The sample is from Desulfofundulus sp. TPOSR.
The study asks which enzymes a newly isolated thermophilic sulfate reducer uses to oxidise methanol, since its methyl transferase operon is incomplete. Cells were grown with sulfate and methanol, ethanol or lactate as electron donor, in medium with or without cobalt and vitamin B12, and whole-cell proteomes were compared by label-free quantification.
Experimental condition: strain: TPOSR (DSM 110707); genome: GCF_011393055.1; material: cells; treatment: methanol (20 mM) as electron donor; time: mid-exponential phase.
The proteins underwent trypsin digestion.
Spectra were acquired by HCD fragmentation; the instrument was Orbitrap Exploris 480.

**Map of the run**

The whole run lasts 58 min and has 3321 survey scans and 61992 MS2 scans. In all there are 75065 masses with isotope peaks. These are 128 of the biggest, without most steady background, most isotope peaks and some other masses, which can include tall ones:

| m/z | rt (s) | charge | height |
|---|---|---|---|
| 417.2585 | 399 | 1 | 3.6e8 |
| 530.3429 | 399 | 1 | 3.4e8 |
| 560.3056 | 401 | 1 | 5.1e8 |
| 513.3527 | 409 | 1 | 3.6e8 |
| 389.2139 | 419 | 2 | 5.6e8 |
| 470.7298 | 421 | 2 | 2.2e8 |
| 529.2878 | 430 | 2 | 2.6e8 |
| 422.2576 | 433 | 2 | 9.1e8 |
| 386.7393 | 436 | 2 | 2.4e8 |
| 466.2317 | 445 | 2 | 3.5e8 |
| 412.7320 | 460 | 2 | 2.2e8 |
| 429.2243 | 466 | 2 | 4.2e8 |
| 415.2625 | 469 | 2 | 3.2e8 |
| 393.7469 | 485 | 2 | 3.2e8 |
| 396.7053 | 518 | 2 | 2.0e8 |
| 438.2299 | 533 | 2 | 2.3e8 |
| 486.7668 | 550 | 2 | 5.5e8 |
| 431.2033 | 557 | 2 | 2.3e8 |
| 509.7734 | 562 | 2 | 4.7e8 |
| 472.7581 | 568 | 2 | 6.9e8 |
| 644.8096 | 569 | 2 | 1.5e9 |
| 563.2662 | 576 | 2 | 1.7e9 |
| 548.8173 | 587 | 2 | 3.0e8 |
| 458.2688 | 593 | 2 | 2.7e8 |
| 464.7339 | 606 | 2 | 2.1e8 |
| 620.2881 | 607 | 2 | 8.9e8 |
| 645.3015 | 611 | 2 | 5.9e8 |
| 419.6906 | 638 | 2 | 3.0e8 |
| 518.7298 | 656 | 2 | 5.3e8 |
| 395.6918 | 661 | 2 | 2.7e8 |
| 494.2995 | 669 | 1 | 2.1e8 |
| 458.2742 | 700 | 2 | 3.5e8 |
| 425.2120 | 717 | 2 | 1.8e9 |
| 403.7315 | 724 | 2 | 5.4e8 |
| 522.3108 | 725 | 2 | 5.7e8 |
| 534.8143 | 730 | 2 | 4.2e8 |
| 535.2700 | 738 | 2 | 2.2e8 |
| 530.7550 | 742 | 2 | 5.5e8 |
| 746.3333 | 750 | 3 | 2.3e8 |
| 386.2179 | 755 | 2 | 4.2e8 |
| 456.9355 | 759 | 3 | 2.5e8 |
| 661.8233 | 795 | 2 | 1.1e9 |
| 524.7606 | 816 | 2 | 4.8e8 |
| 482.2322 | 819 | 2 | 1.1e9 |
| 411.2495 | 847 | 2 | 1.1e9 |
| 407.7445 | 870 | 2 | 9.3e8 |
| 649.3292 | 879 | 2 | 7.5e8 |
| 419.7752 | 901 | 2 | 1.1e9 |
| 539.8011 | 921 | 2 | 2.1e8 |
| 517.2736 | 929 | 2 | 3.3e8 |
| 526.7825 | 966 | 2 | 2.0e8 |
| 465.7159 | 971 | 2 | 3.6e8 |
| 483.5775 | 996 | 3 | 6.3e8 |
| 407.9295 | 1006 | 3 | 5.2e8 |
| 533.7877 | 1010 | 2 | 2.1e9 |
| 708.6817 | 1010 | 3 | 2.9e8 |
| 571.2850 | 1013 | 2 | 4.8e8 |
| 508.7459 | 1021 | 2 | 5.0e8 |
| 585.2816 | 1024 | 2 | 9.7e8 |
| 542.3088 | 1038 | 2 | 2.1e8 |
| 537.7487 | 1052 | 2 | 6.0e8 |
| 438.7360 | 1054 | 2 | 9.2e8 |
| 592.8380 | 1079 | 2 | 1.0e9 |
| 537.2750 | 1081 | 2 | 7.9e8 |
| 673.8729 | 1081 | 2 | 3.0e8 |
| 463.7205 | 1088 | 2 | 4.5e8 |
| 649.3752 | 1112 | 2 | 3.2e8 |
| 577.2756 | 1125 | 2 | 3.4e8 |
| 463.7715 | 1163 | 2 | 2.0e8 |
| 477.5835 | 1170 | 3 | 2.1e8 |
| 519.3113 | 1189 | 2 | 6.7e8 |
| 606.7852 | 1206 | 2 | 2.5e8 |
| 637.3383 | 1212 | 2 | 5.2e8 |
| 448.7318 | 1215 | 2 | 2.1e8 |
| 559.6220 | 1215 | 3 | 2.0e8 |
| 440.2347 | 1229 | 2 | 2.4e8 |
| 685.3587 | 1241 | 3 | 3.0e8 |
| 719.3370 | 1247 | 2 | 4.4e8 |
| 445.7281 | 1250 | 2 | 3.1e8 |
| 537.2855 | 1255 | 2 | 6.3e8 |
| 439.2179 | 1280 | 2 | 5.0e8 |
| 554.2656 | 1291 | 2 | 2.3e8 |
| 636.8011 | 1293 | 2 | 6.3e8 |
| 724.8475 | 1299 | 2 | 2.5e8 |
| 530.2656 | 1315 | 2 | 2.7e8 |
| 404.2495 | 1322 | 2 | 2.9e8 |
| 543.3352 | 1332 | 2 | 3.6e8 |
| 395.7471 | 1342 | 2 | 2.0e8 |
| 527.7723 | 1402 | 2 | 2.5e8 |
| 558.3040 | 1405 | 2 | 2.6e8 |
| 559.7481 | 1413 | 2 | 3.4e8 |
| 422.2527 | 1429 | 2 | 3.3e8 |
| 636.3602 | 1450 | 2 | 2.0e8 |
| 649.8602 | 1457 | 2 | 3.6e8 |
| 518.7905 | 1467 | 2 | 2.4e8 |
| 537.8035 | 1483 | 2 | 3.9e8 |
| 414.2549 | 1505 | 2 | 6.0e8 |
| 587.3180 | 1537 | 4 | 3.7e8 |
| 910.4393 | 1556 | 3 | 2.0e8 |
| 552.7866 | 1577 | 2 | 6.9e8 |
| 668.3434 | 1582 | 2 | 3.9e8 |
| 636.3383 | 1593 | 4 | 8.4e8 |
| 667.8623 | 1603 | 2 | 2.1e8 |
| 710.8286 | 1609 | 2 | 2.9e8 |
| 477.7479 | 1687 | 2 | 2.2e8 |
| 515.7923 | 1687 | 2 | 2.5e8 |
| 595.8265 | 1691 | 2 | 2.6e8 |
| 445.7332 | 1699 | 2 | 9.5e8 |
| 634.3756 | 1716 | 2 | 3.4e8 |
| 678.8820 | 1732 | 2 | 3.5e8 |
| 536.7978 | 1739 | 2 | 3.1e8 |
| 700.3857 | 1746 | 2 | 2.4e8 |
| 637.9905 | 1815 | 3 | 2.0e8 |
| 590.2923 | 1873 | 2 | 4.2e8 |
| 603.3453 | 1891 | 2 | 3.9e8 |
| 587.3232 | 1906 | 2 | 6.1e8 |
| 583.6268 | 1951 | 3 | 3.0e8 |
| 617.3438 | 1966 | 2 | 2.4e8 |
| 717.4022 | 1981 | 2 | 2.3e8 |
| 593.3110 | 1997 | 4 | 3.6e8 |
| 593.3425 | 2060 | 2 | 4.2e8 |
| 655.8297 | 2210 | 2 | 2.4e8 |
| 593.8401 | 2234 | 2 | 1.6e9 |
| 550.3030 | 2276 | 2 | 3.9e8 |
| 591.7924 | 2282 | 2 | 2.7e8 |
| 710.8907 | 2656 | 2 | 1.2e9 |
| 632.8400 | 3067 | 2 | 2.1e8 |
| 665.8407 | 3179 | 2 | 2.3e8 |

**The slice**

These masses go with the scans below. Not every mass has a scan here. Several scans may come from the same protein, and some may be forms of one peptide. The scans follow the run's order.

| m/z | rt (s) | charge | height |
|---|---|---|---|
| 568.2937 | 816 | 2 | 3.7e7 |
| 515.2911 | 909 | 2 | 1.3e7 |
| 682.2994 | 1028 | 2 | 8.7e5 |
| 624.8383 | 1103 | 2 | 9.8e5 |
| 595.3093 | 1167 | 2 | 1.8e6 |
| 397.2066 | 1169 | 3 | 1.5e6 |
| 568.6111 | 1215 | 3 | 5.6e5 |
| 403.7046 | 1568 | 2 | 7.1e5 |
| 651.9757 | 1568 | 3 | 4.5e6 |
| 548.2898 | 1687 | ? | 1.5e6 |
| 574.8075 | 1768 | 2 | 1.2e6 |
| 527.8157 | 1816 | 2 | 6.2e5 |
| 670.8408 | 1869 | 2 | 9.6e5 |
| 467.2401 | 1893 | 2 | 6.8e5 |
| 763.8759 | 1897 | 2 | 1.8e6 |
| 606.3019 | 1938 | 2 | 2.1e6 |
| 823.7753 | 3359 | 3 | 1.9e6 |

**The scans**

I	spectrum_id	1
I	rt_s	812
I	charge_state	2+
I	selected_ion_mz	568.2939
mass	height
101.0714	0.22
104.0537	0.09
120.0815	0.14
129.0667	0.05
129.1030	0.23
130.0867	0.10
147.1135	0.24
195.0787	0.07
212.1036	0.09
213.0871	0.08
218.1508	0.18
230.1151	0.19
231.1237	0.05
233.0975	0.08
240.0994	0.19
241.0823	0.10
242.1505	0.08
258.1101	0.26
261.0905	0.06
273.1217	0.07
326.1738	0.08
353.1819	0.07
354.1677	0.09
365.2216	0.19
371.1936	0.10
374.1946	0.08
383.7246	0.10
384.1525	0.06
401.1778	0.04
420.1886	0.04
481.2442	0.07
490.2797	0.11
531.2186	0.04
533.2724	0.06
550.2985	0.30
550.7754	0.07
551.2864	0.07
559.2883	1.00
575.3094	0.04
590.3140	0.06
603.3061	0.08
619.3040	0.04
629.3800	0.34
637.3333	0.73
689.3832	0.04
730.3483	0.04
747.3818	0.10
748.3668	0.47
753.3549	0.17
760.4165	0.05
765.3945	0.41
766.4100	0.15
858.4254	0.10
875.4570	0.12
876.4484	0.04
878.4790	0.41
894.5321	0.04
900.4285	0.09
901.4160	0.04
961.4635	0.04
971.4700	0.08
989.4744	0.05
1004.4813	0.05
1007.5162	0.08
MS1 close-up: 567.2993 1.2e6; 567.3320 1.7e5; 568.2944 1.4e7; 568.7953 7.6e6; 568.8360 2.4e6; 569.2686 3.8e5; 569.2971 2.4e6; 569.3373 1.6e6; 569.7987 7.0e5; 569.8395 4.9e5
Suggested sequence: QEIQSGQFAK (confidence 99%)
Source protein: Ketol-acid reductoisomerase (NADP(+)) (ilvC, A0A1M6E5V0, Desulfofundulus thermosubterraneus)
What each peak is:
147.1135,y1+
218.1508,y2+
365.2216,y3+
550.2985,y5+
637.3333,y6+
765.3945,y7+
878.4790,y8+
1007.5162,y9+
258.1101,b2+
371.1936,b3+
989.4744,b9+
129.1030,y1-H2O+
130.0867,y1-NH3+
533.2724,y5-NH3+
747.3818,y7-H2O+
748.3668,y7-NH3+
374.1946,y7-H2O++
240.0994,b2-H2O+
241.0823,b2-NH3+
353.1819,b3-H2O+
354.1677,b3-NH3+
481.2442,b4-H2O+
753.3549,b7-H2O+
900.4285,b8-H2O+
901.4160,b8-NH3+
971.4700,b9-H2O+
101.0714,a1+
230.1151,a2+
559.2883,parent-H2O++
242.1505,int IQ
273.1217,int QSG
401.1778,int QSGQ
420.1886,int SGQF
120.0815,F immonium

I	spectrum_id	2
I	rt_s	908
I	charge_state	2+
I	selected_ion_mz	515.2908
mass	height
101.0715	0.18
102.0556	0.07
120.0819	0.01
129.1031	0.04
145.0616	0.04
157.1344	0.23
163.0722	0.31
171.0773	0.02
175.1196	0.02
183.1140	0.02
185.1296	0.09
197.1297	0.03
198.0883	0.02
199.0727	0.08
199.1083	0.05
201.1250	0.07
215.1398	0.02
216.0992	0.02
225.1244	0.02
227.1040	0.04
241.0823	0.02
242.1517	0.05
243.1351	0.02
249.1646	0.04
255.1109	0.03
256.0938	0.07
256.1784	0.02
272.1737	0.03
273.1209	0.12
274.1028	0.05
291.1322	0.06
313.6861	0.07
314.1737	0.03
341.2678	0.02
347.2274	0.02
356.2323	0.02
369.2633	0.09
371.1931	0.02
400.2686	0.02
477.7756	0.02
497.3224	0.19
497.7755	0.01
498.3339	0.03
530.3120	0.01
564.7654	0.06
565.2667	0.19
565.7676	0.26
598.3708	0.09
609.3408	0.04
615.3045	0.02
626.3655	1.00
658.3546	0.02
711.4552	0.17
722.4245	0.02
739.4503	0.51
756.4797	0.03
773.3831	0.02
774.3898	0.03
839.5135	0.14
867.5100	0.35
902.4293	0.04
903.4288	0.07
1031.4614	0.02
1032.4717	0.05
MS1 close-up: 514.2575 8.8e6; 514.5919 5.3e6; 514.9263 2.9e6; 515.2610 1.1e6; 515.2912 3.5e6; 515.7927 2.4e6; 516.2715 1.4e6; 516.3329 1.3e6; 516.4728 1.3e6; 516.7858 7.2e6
Suggested sequence: RVLQEIQSG (confidence 99%)
Source protein: Ketol-acid reductoisomerase (NADP(+)) (ilvC, A0A1M6E5V0, Desulfofundulus thermosubterraneus)
What each peak is:
163.0722,y2+
291.1322,y3+
256.1784,b2+
369.2633,b3+
497.3224,b4+
249.1646,b4++
626.3655,b5+
313.6861,b5++
739.4503,b6+
867.5100,b7+
477.7756,b8++
145.0616,y2-H2O+
273.1209,y3-H2O+
274.1028,y3-NH3+
609.3408,b5-NH3+
722.4245,b6-NH3+
341.2678,a3+
598.3708,a5+
711.4552,a6+
839.5135,a7+
198.0883,int QS-H2O
215.1398,int EI-CO
216.0992,int QS
225.1244,int EI-H2O
242.1517,int LQ
243.1351,int EI
371.1931,int LQE
101.0715,Q immonium
102.0556,E immonium

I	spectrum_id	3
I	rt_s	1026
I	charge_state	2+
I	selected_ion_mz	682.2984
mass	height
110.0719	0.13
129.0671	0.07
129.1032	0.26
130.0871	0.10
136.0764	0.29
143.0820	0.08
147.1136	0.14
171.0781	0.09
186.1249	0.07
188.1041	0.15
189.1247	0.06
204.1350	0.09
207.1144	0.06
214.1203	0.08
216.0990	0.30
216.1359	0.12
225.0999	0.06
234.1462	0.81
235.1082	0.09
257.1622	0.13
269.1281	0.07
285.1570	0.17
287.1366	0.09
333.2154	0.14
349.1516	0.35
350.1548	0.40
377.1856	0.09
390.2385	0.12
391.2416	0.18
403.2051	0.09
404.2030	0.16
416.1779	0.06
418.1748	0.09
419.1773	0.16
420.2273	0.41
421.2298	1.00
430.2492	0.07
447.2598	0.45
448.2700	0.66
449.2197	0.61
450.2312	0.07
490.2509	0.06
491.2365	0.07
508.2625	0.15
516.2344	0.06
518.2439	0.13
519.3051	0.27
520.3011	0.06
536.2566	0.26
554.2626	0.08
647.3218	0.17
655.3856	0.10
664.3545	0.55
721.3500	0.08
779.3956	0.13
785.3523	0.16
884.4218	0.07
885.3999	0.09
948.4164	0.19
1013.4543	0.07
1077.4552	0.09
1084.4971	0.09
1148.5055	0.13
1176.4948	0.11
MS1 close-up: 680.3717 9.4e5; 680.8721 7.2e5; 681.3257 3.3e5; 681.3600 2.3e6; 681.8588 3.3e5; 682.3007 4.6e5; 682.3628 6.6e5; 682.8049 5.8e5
Suggested sequence: NTAEYGDYM(ox)VGK (confidence 99%)
Source protein: Ketol-acid reductoisomerase (NADP(+)) (ilvC, A0A1M6E5V0, Desulfofundulus thermosubterraneus)
What each peak is:
147.1136,y1+
204.1350,y2+
785.3523,y7+
948.4164,y8+
1077.4552,y9+
1148.5055,y10+
216.0990,b2+
287.1366,b3+
416.1779,b4+
129.1032,y1-H2O+
130.0871,y1-NH3+
186.1249,y2-H2O+
721.3500,y7-CH4SO+
884.4218,y8-CH4SO+
1013.4543,y9-CH4SO+
1084.4971,y10-CH4SO+
269.1281,b3-H2O+
188.1041,a2+
136.0764,Y immonium

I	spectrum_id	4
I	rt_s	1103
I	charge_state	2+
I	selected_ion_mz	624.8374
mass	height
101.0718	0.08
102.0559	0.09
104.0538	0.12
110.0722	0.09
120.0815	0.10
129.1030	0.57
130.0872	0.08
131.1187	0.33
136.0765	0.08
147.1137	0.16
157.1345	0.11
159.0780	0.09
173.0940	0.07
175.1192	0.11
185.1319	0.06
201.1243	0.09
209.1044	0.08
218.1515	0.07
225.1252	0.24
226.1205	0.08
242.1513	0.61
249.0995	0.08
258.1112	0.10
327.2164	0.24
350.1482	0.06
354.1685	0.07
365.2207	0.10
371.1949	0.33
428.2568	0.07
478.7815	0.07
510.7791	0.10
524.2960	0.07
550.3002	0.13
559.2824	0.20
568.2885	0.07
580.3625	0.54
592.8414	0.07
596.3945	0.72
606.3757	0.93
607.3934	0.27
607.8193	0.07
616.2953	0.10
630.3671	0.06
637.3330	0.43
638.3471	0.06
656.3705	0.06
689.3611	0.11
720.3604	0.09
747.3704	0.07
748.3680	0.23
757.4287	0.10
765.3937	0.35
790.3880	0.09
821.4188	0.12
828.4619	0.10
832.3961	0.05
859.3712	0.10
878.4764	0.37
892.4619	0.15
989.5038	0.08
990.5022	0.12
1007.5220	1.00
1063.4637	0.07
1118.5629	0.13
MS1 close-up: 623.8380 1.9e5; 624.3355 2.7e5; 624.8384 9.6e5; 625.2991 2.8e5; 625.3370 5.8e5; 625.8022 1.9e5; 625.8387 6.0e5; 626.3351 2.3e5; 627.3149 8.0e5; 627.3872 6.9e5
Relative to scan 1, the neutral mass is about 113.09 Da heavier. The peaks in common include scan 1's y1+, y2+, y3+, y5+, y6+, y7+, y8+ and y9+. Moved by the same mass: scan 1's b2+ to 371.1949 (b3+ here).
Suggested sequence: LQEIQSGQFAK (confidence 99%)
Source protein: Ketol-acid reductoisomerase (NADP(+)) (ilvC, A0A1M6E5V0, Desulfofundulus thermosubterraneus)
What each peak is:
147.1137,y1+
218.1515,y2+
365.2207,y3+
550.3002,y5+
637.3330,y6+
765.3937,y7+
878.4764,y8+
1007.5220,y9+
568.2885,y10++
242.1513,b2+
371.1949,b3+
129.1030,y1-H2O+
130.0872,y1-NH3+
201.1243,y2-NH3+
748.3680,y7-NH3+
989.5038,y9-H2O+
990.5022,y9-NH3+
1118.5629,y10-NH3+
225.1252,b2-NH3+
354.1685,b3-NH3+
258.1112,int QE
101.0718,Q immonium
102.0559,E immonium
120.0815,F immonium

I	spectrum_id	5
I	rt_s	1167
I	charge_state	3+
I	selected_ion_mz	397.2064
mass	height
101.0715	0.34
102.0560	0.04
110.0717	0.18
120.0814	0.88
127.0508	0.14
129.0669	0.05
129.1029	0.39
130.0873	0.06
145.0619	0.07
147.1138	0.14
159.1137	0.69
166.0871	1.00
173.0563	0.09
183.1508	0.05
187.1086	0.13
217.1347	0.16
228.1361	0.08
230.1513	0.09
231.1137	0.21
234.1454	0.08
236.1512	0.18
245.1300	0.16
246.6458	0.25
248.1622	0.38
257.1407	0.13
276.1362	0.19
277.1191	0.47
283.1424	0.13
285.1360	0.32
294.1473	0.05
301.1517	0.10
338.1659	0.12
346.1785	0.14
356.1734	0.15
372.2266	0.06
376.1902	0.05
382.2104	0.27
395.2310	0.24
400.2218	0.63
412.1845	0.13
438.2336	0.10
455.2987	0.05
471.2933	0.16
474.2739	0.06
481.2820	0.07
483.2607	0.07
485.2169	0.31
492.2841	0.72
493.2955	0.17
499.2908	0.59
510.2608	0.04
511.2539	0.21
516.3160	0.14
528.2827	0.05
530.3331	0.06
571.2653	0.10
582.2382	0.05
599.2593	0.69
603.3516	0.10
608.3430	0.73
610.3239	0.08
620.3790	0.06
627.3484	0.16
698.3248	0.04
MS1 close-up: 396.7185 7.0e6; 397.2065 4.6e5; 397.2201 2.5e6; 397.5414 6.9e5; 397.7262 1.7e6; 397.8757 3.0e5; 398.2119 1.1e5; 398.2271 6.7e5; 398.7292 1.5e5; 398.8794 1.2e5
Suggested sequence: HFAENVPFTK (confidence 99%)
Source protein: SipL SPOCS domain-containing protein (SAMN02745219_03232, A0A1M6LSZ6, Desulfofundulus thermosubterraneus)
What each peak is:
147.1138,y1+
248.1622,y2+
395.2310,y3+
492.2841,y4+
246.6458,y4++
285.1360,b2+
356.1734,b3+
485.2169,b4+
599.2593,b5+
698.3248,b6+
129.1029,y1-H2O+
130.0873,y1-NH3+
230.1513,y2-H2O+
474.2739,y4-H2O+
338.1659,b3-H2O+
582.2382,b5-NH3+
257.1407,a2+
571.2653,a5+
346.1785,int PFT
102.0560,E immonium
110.0717,H immonium
120.0814,F immonium

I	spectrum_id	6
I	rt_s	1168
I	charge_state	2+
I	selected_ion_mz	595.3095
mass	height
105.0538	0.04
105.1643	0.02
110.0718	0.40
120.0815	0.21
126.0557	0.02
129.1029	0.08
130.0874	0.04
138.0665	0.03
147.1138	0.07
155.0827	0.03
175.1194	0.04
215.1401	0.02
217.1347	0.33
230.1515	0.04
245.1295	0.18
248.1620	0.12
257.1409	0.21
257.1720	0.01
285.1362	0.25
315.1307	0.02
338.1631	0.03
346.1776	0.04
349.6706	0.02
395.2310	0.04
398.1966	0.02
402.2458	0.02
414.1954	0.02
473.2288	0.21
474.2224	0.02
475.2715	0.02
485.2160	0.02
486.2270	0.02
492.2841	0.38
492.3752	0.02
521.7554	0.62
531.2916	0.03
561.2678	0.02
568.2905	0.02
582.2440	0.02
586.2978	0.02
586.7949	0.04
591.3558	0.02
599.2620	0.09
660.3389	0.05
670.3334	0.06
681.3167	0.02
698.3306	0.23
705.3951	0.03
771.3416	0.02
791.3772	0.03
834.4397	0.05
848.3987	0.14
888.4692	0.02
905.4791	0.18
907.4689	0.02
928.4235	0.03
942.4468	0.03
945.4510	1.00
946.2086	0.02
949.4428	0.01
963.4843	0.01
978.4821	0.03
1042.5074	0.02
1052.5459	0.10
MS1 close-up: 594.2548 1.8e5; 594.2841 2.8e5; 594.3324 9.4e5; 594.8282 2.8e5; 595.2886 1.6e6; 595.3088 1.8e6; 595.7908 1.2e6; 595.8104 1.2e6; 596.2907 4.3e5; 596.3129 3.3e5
The same neutral mass as scan 5, at another charge and at about the same time. Recurring here: scan 5's b2+, b4+, b5+, b6+, y1+, y2+, y3+ and y4+.
Suggested sequence: HFAENVPFTK (confidence 99%)
Source protein: SipL SPOCS domain-containing protein (SAMN02745219_03232, A0A1M6LSZ6, Desulfofundulus thermosubterraneus)
What each peak is:
147.1138,y1+
248.1620,y2+
395.2310,y3+
492.2841,y4+
591.3558,y5+
705.3951,y6+
834.4397,y7+
905.4791,y8+
1052.5459,y9+
285.1362,b2+
485.2160,b4+
599.2620,b5+
698.3306,b6+
349.6706,b6++
398.1966,b7++
942.4468,b8+
129.1029,y1-H2O+
130.0874,y1-NH3+
230.1515,y2-H2O+
338.1631,b3-H2O+
257.1409,a2+
670.3334,a6+
586.2978,parent-H2O++
586.7949,parent-NH3++
217.1347,int PF-CO
245.1295,int PF
315.1307,int AEN
346.1776,int PFT
110.0718,H immonium
120.0815,F immonium

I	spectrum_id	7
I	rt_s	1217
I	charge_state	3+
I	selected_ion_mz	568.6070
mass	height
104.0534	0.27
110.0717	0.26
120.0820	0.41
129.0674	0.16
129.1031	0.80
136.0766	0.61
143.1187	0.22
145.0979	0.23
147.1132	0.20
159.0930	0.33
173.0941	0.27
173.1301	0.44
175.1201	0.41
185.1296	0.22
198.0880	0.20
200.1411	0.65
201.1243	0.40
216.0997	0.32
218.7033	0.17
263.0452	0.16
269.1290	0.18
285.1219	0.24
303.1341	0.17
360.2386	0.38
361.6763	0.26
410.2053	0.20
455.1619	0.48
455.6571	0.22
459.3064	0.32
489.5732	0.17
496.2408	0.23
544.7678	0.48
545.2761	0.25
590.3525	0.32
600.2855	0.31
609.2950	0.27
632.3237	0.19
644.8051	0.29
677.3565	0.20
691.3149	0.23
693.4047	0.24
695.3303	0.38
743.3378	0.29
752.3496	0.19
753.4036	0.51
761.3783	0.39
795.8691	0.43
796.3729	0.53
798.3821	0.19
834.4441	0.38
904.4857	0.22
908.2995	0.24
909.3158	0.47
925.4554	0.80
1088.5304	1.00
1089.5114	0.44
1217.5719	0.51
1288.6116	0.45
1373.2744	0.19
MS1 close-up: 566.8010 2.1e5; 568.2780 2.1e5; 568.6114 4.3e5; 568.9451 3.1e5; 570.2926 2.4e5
Suggested sequence: ISNTAEYGDYMVGKR (confidence 90%)
Source protein: Ketol-acid reductoisomerase (NADP(+)) (ilvC, A0A1M6E5V0, Desulfofundulus thermosubterraneus)
What each peak is:
175.1201,y1+
360.2386,y3+
459.3064,y4+
590.3525,y5+
753.4036,y6+
925.4554,y8+
1088.5304,y9+
544.7678,y9++
1217.5719,y10+
609.2950,y10++
1288.6116,y11+
644.8051,y11++
695.3303,y12++
752.3496,y13++
795.8691,y14++
201.1243,b2+
600.2855,y10-H2O++
743.3378,y13-H2O++
173.1301,a2+
145.0979,int TA-CO
173.0941,int TA
198.0880,int NT-H2O
216.0997,int NT
285.1219,int SNT-H2O
303.1341,int SNT
104.0534,M immonium
136.0766,Y immonium
796.3729,y14++ iso1

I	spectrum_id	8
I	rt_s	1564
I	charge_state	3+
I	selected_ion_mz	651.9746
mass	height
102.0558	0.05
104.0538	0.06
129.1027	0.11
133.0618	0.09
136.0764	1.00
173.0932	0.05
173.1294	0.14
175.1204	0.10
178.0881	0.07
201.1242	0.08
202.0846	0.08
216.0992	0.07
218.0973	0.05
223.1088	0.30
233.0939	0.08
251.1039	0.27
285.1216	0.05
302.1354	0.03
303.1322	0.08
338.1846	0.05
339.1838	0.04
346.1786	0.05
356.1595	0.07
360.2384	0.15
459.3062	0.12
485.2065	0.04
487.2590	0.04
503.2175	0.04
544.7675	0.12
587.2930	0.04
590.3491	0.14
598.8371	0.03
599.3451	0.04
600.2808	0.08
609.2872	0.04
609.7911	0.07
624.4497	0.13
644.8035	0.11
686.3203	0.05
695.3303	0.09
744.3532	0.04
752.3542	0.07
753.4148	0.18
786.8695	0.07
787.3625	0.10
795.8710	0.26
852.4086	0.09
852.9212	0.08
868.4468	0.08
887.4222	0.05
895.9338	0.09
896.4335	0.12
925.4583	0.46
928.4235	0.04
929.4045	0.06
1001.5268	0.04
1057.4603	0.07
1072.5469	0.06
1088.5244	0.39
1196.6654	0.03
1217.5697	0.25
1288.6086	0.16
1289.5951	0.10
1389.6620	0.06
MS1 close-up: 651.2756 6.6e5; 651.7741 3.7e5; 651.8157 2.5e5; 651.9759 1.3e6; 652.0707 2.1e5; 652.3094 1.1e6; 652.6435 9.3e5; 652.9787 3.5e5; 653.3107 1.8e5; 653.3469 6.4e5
Against scan 7, this peptide measures about 250.10 Da heavier. Shared peaks include scan 7's y9++, y10+, y10++, y11+, y11++, y12++, y13++ and y14++.
Suggested sequence: YSISNTAEYGDYMVGKR (confidence 99%)
Source protein: Ketol-acid reductoisomerase (NADP(+)) (ilvC, A0A1M6E5V0, Desulfofundulus thermosubterraneus)
What each peak is:
175.1204,y1+
360.2384,y3+
459.3062,y4+
590.3491,y5+
753.4148,y6+
868.4468,y7+
925.4583,y8+
1088.5244,y9+
544.7675,y9++
1217.5697,y10+
609.2872,y10++
1288.6086,y11+
644.8035,y11++
1389.6620,y12+
695.3303,y12++
752.3542,y13++
795.8710,y14++
852.4086,y15++
895.9338,y16++
251.1039,b2+
600.2808,y10-H2O++
686.3203,y12-H2O++
786.8695,y14-H2O++
787.3625,y14-NH3++
887.4222,y16-NH3++
233.0939,b2-H2O+
346.1786,b3-H2O+
223.1088,a2+
173.0932,int TA
173.1294,int SI-CO
201.1242,int SI
202.0846,int SN
216.0992,int NT
285.1216,int SNT-H2O
302.1354,int TAE
303.1322,int SNT
102.0558,E immonium
104.0538,M immonium
136.0764,Y immonium
896.4335,y16++ iso1

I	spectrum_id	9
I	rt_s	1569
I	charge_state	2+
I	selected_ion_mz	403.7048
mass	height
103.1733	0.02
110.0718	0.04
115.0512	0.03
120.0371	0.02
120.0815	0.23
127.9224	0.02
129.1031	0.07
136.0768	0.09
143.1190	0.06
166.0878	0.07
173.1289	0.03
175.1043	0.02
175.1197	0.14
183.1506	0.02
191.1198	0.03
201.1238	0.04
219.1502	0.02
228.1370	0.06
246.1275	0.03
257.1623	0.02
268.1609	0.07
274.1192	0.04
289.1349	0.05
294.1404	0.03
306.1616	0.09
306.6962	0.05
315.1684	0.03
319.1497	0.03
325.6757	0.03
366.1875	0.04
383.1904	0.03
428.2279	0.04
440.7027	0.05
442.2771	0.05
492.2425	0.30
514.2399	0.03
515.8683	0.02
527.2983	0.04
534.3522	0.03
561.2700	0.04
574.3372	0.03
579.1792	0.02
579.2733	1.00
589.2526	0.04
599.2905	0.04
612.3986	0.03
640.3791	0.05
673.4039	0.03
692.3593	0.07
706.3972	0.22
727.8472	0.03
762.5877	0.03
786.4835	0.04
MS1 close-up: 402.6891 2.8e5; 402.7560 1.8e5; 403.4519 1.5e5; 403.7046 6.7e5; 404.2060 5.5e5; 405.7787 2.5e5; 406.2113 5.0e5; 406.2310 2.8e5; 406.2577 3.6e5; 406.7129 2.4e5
Suggested sequence: GGLSWMR (confidence 98%)
Source protein: Ketol-acid reductoisomerase (NADP(+)) (ilvC, A0A1M6E5V0, Desulfofundulus thermosubterraneus)
What each peak is:
175.1197,y1+
306.1616,y2+
492.2425,y3+
579.2733,y4+
692.3593,y5+
115.0512,b2+
228.1370,b3+
315.1684,b4+
289.1349,y2-NH3+
561.2700,y4-H2O+
366.1875,y6-H2O++
173.1289,int LS-CO
201.1238,int LS
246.1275,int SW-CO
274.1192,int SW

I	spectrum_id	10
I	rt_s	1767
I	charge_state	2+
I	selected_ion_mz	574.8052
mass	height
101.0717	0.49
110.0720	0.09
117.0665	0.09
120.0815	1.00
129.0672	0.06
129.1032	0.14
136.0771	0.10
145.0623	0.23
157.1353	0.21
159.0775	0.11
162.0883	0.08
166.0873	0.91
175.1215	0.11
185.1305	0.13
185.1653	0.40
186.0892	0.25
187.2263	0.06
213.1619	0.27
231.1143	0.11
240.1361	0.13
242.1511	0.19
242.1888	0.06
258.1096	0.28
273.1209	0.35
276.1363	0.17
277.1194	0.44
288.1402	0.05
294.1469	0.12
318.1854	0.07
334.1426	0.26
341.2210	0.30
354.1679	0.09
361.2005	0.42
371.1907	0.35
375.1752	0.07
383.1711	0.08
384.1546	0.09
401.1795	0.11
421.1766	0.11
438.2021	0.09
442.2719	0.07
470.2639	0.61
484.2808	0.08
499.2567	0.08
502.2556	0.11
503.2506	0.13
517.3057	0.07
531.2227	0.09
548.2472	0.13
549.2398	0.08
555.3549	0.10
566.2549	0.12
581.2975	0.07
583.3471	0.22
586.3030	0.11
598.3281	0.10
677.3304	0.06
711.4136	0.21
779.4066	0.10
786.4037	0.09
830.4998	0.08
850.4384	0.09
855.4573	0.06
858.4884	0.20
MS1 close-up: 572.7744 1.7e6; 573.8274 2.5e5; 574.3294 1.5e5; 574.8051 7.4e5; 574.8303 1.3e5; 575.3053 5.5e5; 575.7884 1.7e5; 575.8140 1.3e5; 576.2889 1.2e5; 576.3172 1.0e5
Suggested sequence: VLQEIQSGQF (confidence 99%)
Source protein: Ketol-acid reductoisomerase (NADP(+)) (ilvC, A0A1M6E5V0, Desulfofundulus thermosubterraneus)
What each peak is:
166.0873,y1+
294.1469,y2+
438.2021,y4+
566.2549,y5+
213.1619,b2+
341.2210,b3+
470.2639,b4+
583.3471,b5+
711.4136,b6+
855.4573,b8+
276.1363,y2-H2O+
277.1194,y2-NH3+
334.1426,y3-NH3+
421.1766,y4-NH3+
548.2472,y5-H2O+
549.2398,y5-NH3+
185.1653,a2+
442.2719,a4+
555.3549,a5+
117.0665,int SG-CO
145.0623,int SG
186.0892,int GQ
242.1511,int LQ
258.1096,int QE
273.1209,int QSG
401.1795,int QSGQ
484.2808,int LQEI
499.2567,int QEIQ
101.0717,Q immonium
120.0815,F immonium

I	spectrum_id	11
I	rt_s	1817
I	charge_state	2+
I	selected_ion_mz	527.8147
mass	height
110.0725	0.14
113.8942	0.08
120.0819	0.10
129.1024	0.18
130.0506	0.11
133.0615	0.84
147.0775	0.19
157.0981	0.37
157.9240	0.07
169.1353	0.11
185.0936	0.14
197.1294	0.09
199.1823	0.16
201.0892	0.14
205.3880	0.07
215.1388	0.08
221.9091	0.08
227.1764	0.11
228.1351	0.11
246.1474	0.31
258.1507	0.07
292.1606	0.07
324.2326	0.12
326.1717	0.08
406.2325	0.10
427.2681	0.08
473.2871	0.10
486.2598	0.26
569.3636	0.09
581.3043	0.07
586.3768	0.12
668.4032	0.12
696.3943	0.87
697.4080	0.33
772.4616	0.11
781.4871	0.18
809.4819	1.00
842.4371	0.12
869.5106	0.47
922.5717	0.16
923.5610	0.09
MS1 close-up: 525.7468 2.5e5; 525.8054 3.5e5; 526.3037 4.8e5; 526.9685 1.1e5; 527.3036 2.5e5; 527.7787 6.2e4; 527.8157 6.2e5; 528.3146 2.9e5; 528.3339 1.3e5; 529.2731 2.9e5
Suggested sequence: KEDLPILIN (confidence 99%)
Source protein: PAS domain S-box-containing protein (SAMN02745219_00425, A0A1M6BKA0, Desulfofundulus thermosubterraneus)
What each peak is:
133.0615,y1+
246.1474,y2+
569.3636,y5+
258.1507,b2+
486.2598,b4+
292.1606,b5++
696.3943,b6+
809.4819,b7+
922.5717,b8+
228.1351,y2-H2O+
668.4032,a6+
781.4871,a7+
199.1823,int IL-CO
227.1764,int IL
324.2326,int LPI
326.1717,int DLP

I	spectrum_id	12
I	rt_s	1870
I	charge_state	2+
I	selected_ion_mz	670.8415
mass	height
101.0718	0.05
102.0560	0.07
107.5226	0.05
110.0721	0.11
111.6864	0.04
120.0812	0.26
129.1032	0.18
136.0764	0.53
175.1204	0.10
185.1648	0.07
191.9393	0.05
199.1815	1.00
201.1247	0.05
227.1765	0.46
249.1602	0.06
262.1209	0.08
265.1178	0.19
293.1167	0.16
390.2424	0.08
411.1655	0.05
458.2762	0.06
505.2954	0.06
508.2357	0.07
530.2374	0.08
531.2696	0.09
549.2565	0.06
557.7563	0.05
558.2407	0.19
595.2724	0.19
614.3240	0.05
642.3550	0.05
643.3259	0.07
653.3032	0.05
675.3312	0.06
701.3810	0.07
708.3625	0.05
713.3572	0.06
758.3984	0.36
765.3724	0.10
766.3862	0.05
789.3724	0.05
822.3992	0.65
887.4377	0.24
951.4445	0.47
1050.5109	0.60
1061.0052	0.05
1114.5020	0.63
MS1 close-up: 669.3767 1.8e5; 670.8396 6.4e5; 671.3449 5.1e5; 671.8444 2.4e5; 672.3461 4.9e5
Suggested sequence: LIYEGGLSWM(ox)R (confidence 95%)
Source protein: Ketol-acid reductoisomerase (NADP(+)) (ilvC, A0A1M6E5V0, Desulfofundulus thermosubterraneus)
What each peak is:
175.1204,y1+
508.2357,y3+
595.2724,y4+
708.3625,y5+
765.3724,y6+
822.3992,y7+
951.4445,y8+
1114.5020,y9+
557.7563,y9++
227.1765,b2+
390.2424,b3+
531.2696,y4-CH4SO+
701.3810,y6-CH4SO+
758.3984,y7-CH4SO+
1050.5109,y9-CH4SO+
199.1815,a2+
201.1247,int LS
293.1167,int YE
102.0560,E immonium
136.0764,Y immonium

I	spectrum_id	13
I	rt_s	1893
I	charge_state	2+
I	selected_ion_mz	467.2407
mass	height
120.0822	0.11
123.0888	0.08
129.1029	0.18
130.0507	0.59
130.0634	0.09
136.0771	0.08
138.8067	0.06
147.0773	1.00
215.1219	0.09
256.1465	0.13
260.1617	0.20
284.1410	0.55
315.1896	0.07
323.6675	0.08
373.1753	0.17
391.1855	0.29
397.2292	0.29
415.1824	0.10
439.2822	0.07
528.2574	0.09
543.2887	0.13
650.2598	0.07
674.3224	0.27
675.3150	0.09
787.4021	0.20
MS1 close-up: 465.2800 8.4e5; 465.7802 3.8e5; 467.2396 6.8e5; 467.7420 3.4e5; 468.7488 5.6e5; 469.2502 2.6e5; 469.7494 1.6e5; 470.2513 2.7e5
Suggested sequence: KMMPWLQ (confidence 90%)
Source protein: Ketol-acid reductoisomerase (NADP(+)) (ilvC, A0A1M6E5V0, Desulfofundulus thermosubterraneus)
What each peak is:
147.0773,y1+
260.1617,y2+
391.1855,b3+
674.3224,b5+
787.4021,b6+
130.0507,y1-NH3+
373.1753,b3-H2O+
256.1465,int PW-CO
284.1410,int PW
415.1824,int MPW

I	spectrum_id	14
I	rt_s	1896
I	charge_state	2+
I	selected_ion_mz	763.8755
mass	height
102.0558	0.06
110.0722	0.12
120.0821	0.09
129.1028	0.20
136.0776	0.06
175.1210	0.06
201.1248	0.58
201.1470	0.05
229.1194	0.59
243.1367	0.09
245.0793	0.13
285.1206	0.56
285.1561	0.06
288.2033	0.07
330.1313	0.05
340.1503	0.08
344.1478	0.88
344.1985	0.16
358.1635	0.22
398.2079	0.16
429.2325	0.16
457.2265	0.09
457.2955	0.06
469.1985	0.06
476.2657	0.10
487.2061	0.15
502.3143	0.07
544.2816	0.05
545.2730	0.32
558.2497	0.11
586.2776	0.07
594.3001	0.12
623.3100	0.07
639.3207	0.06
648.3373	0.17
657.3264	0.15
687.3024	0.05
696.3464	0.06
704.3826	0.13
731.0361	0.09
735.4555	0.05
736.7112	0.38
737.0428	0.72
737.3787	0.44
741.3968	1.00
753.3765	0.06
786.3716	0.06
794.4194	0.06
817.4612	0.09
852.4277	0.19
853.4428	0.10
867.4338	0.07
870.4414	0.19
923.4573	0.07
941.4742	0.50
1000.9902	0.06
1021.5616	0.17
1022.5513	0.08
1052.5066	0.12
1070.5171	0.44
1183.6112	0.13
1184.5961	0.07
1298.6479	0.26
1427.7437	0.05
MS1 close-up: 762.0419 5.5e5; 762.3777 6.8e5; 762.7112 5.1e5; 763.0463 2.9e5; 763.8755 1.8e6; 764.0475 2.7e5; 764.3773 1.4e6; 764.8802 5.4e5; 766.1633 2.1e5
Suggested sequence: VEDLEAEPVFIHE (confidence 99%)
Source protein: SipL SPOCS domain-containing protein (SAMN02745219_03232, A0A1M6LSZ6, Desulfofundulus thermosubterraneus)
What each peak is:
285.1206,y2+
398.2079,y3+
545.2730,y4+
741.3968,y6+
870.4414,y7+
941.4742,y8+
1070.5171,y9+
1183.6112,y10+
1298.6479,y11+
229.1194,b2+
344.1478,b3+
457.2265,b4+
586.2776,b5+
852.4277,y7-H2O+
923.4573,y8-H2O+
1052.5066,y9-H2O+
201.1248,a2+
243.1367,int LE
245.0793,int ED
330.1313,int EAE
340.1503,int EDL-H2O
344.1985,int PVF
358.1635,int EDL
487.2061,int EDLE
102.0558,E immonium
110.0722,H immonium
120.0821,F immonium

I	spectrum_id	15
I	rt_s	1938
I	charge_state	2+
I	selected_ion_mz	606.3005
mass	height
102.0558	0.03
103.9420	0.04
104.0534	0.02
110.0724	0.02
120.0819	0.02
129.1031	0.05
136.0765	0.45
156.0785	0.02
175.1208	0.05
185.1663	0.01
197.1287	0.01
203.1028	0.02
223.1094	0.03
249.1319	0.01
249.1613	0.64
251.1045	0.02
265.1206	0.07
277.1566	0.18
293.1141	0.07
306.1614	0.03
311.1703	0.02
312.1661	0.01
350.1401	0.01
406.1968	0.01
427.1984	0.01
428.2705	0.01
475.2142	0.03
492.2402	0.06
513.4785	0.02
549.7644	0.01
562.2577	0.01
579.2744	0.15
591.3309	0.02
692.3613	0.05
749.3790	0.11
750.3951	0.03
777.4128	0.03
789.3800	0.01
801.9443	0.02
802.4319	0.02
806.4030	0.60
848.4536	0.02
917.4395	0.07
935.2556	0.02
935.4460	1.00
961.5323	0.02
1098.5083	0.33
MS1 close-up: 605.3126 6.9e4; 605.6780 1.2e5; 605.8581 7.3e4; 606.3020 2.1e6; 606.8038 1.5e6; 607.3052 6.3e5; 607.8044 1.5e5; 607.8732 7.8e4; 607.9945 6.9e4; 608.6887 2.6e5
Relative to scan 9, this peptide measures about 405.19 Da heavier. Shared peaks include that scan's y1+, y2+, y3+, y4+ and y5+.
Suggested sequence: IYEGGLSWMR (confidence 99%)
Source protein: Ketol-acid reductoisomerase (NADP(+)) (ilvC, A0A1M6E5V0, Desulfofundulus thermosubterraneus)
What each peak is:
175.1208,y1+
306.1614,y2+
492.2402,y3+
579.2744,y4+
692.3613,y5+
749.3790,y6+
806.4030,y7+
935.4460,y8+
1098.5083,y9+
549.7644,y9++
277.1566,b2+
406.1968,b3+
475.2142,y3-NH3+
789.3800,y7-NH3+
917.4395,y8-H2O+
249.1613,a2+
265.1206,int YE-CO
293.1141,int YE
102.0558,E immonium
104.0534,M immonium
136.0765,Y immonium

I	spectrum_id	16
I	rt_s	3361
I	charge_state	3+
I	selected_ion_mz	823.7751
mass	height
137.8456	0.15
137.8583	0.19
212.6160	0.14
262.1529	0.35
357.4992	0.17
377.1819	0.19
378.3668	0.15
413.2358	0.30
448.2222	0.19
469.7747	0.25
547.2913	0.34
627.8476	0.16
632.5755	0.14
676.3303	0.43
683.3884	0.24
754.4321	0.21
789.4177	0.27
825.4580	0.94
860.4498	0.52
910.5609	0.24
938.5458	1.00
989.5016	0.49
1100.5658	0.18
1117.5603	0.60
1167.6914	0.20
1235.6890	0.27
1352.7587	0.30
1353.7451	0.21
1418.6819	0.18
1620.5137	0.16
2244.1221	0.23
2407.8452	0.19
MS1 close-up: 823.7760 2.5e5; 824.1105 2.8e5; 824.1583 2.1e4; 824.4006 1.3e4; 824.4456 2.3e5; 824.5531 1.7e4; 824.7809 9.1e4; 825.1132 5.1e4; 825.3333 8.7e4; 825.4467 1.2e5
Suggested sequence: RVQGELAAILDSVQEAIEVADSR (confidence 99%)
Source protein: PAS domain S-box-containing protein (SAMN02745219_00425, A0A1M6BKA0, Desulfofundulus thermosubterraneus)
What each peak is:
262.1529,y2+
377.1819,y3+
448.2222,y4+
547.2913,y5+
676.3303,y6+
789.4177,y7+
860.4498,y8+
989.5016,y9+
1117.5603,y10+
1418.6819,y13+
683.3884,b6+
754.4321,b7+
825.4580,b8+
413.2358,b8++
938.5458,b9+
469.7747,b9++
1352.7587,b13+
212.6160,b4-NH3++
1235.6890,b12-H2O+

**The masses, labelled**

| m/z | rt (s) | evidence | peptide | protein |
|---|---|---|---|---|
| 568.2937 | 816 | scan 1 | QEIQSGQFAK | ilvC |
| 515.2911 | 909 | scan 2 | RVLQEIQSG | ilvC |
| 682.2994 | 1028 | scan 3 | NTAEYGDYM(ox)VGK | ilvC |
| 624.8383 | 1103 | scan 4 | LQEIQSGQFAK | ilvC |
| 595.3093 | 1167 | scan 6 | HFAENVPFTK | SipL SPOCS domain-containing protein (A0A1M6LSZ6) |
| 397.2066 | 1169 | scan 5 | HFAENVPFTK | SipL SPOCS domain-containing protein (A0A1M6LSZ6) |
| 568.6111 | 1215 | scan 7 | ISNTAEYGDYMVGKR | ilvC |
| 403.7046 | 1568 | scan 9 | GGLSWMR | ilvC |
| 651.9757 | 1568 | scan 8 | YSISNTAEYGDYMVGKR | ilvC |
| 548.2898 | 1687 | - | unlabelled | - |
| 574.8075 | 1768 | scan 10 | VLQEIQSGQF | ilvC |
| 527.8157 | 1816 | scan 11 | KEDLPILIN | PAS domain S-box-containing protein (A0A1M6BKA0) |
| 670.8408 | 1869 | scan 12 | LIYEGGLSWM(ox)R | ilvC |
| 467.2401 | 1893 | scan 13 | KMMPWLQ | ilvC |
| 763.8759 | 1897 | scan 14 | VEDLEAEPVFIHE | SipL SPOCS domain-containing protein (A0A1M6LSZ6) |
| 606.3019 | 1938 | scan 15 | IYEGGLSWMR | ilvC |
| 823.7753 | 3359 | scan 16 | RVQGELAAILDSVQEAIEVADSR | PAS domain S-box-containing protein (A0A1M6BKA0) |

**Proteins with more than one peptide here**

- Scans 1, 2, 3, 4, 7, 8, 9, 10, 12, 13 and 15: 11 peptides of Ketol-acid reductoisomerase (NADP(+)) (ilvC, A0A1M6E5V0, Desulfofundulus thermosubterraneus). These scans cover residues 238-265, 277-289 and 323-329 of its 331 residues.
- Scans 5, 6 and 14: 2 peptides of SipL SPOCS domain-containing protein (SAMN02745219_03232, A0A1M6LSZ6, Desulfofundulus thermosubterraneus). These scans cover residues 53-65 and 116-125 of its 359 residues.
- Scans 11 and 16: 2 peptides of PAS domain S-box-containing protein (SAMN02745219_00425, A0A1M6BKA0, Desulfofundulus thermosubterraneus). These scans cover residues 116-138 and 432-440 of its 568 residues.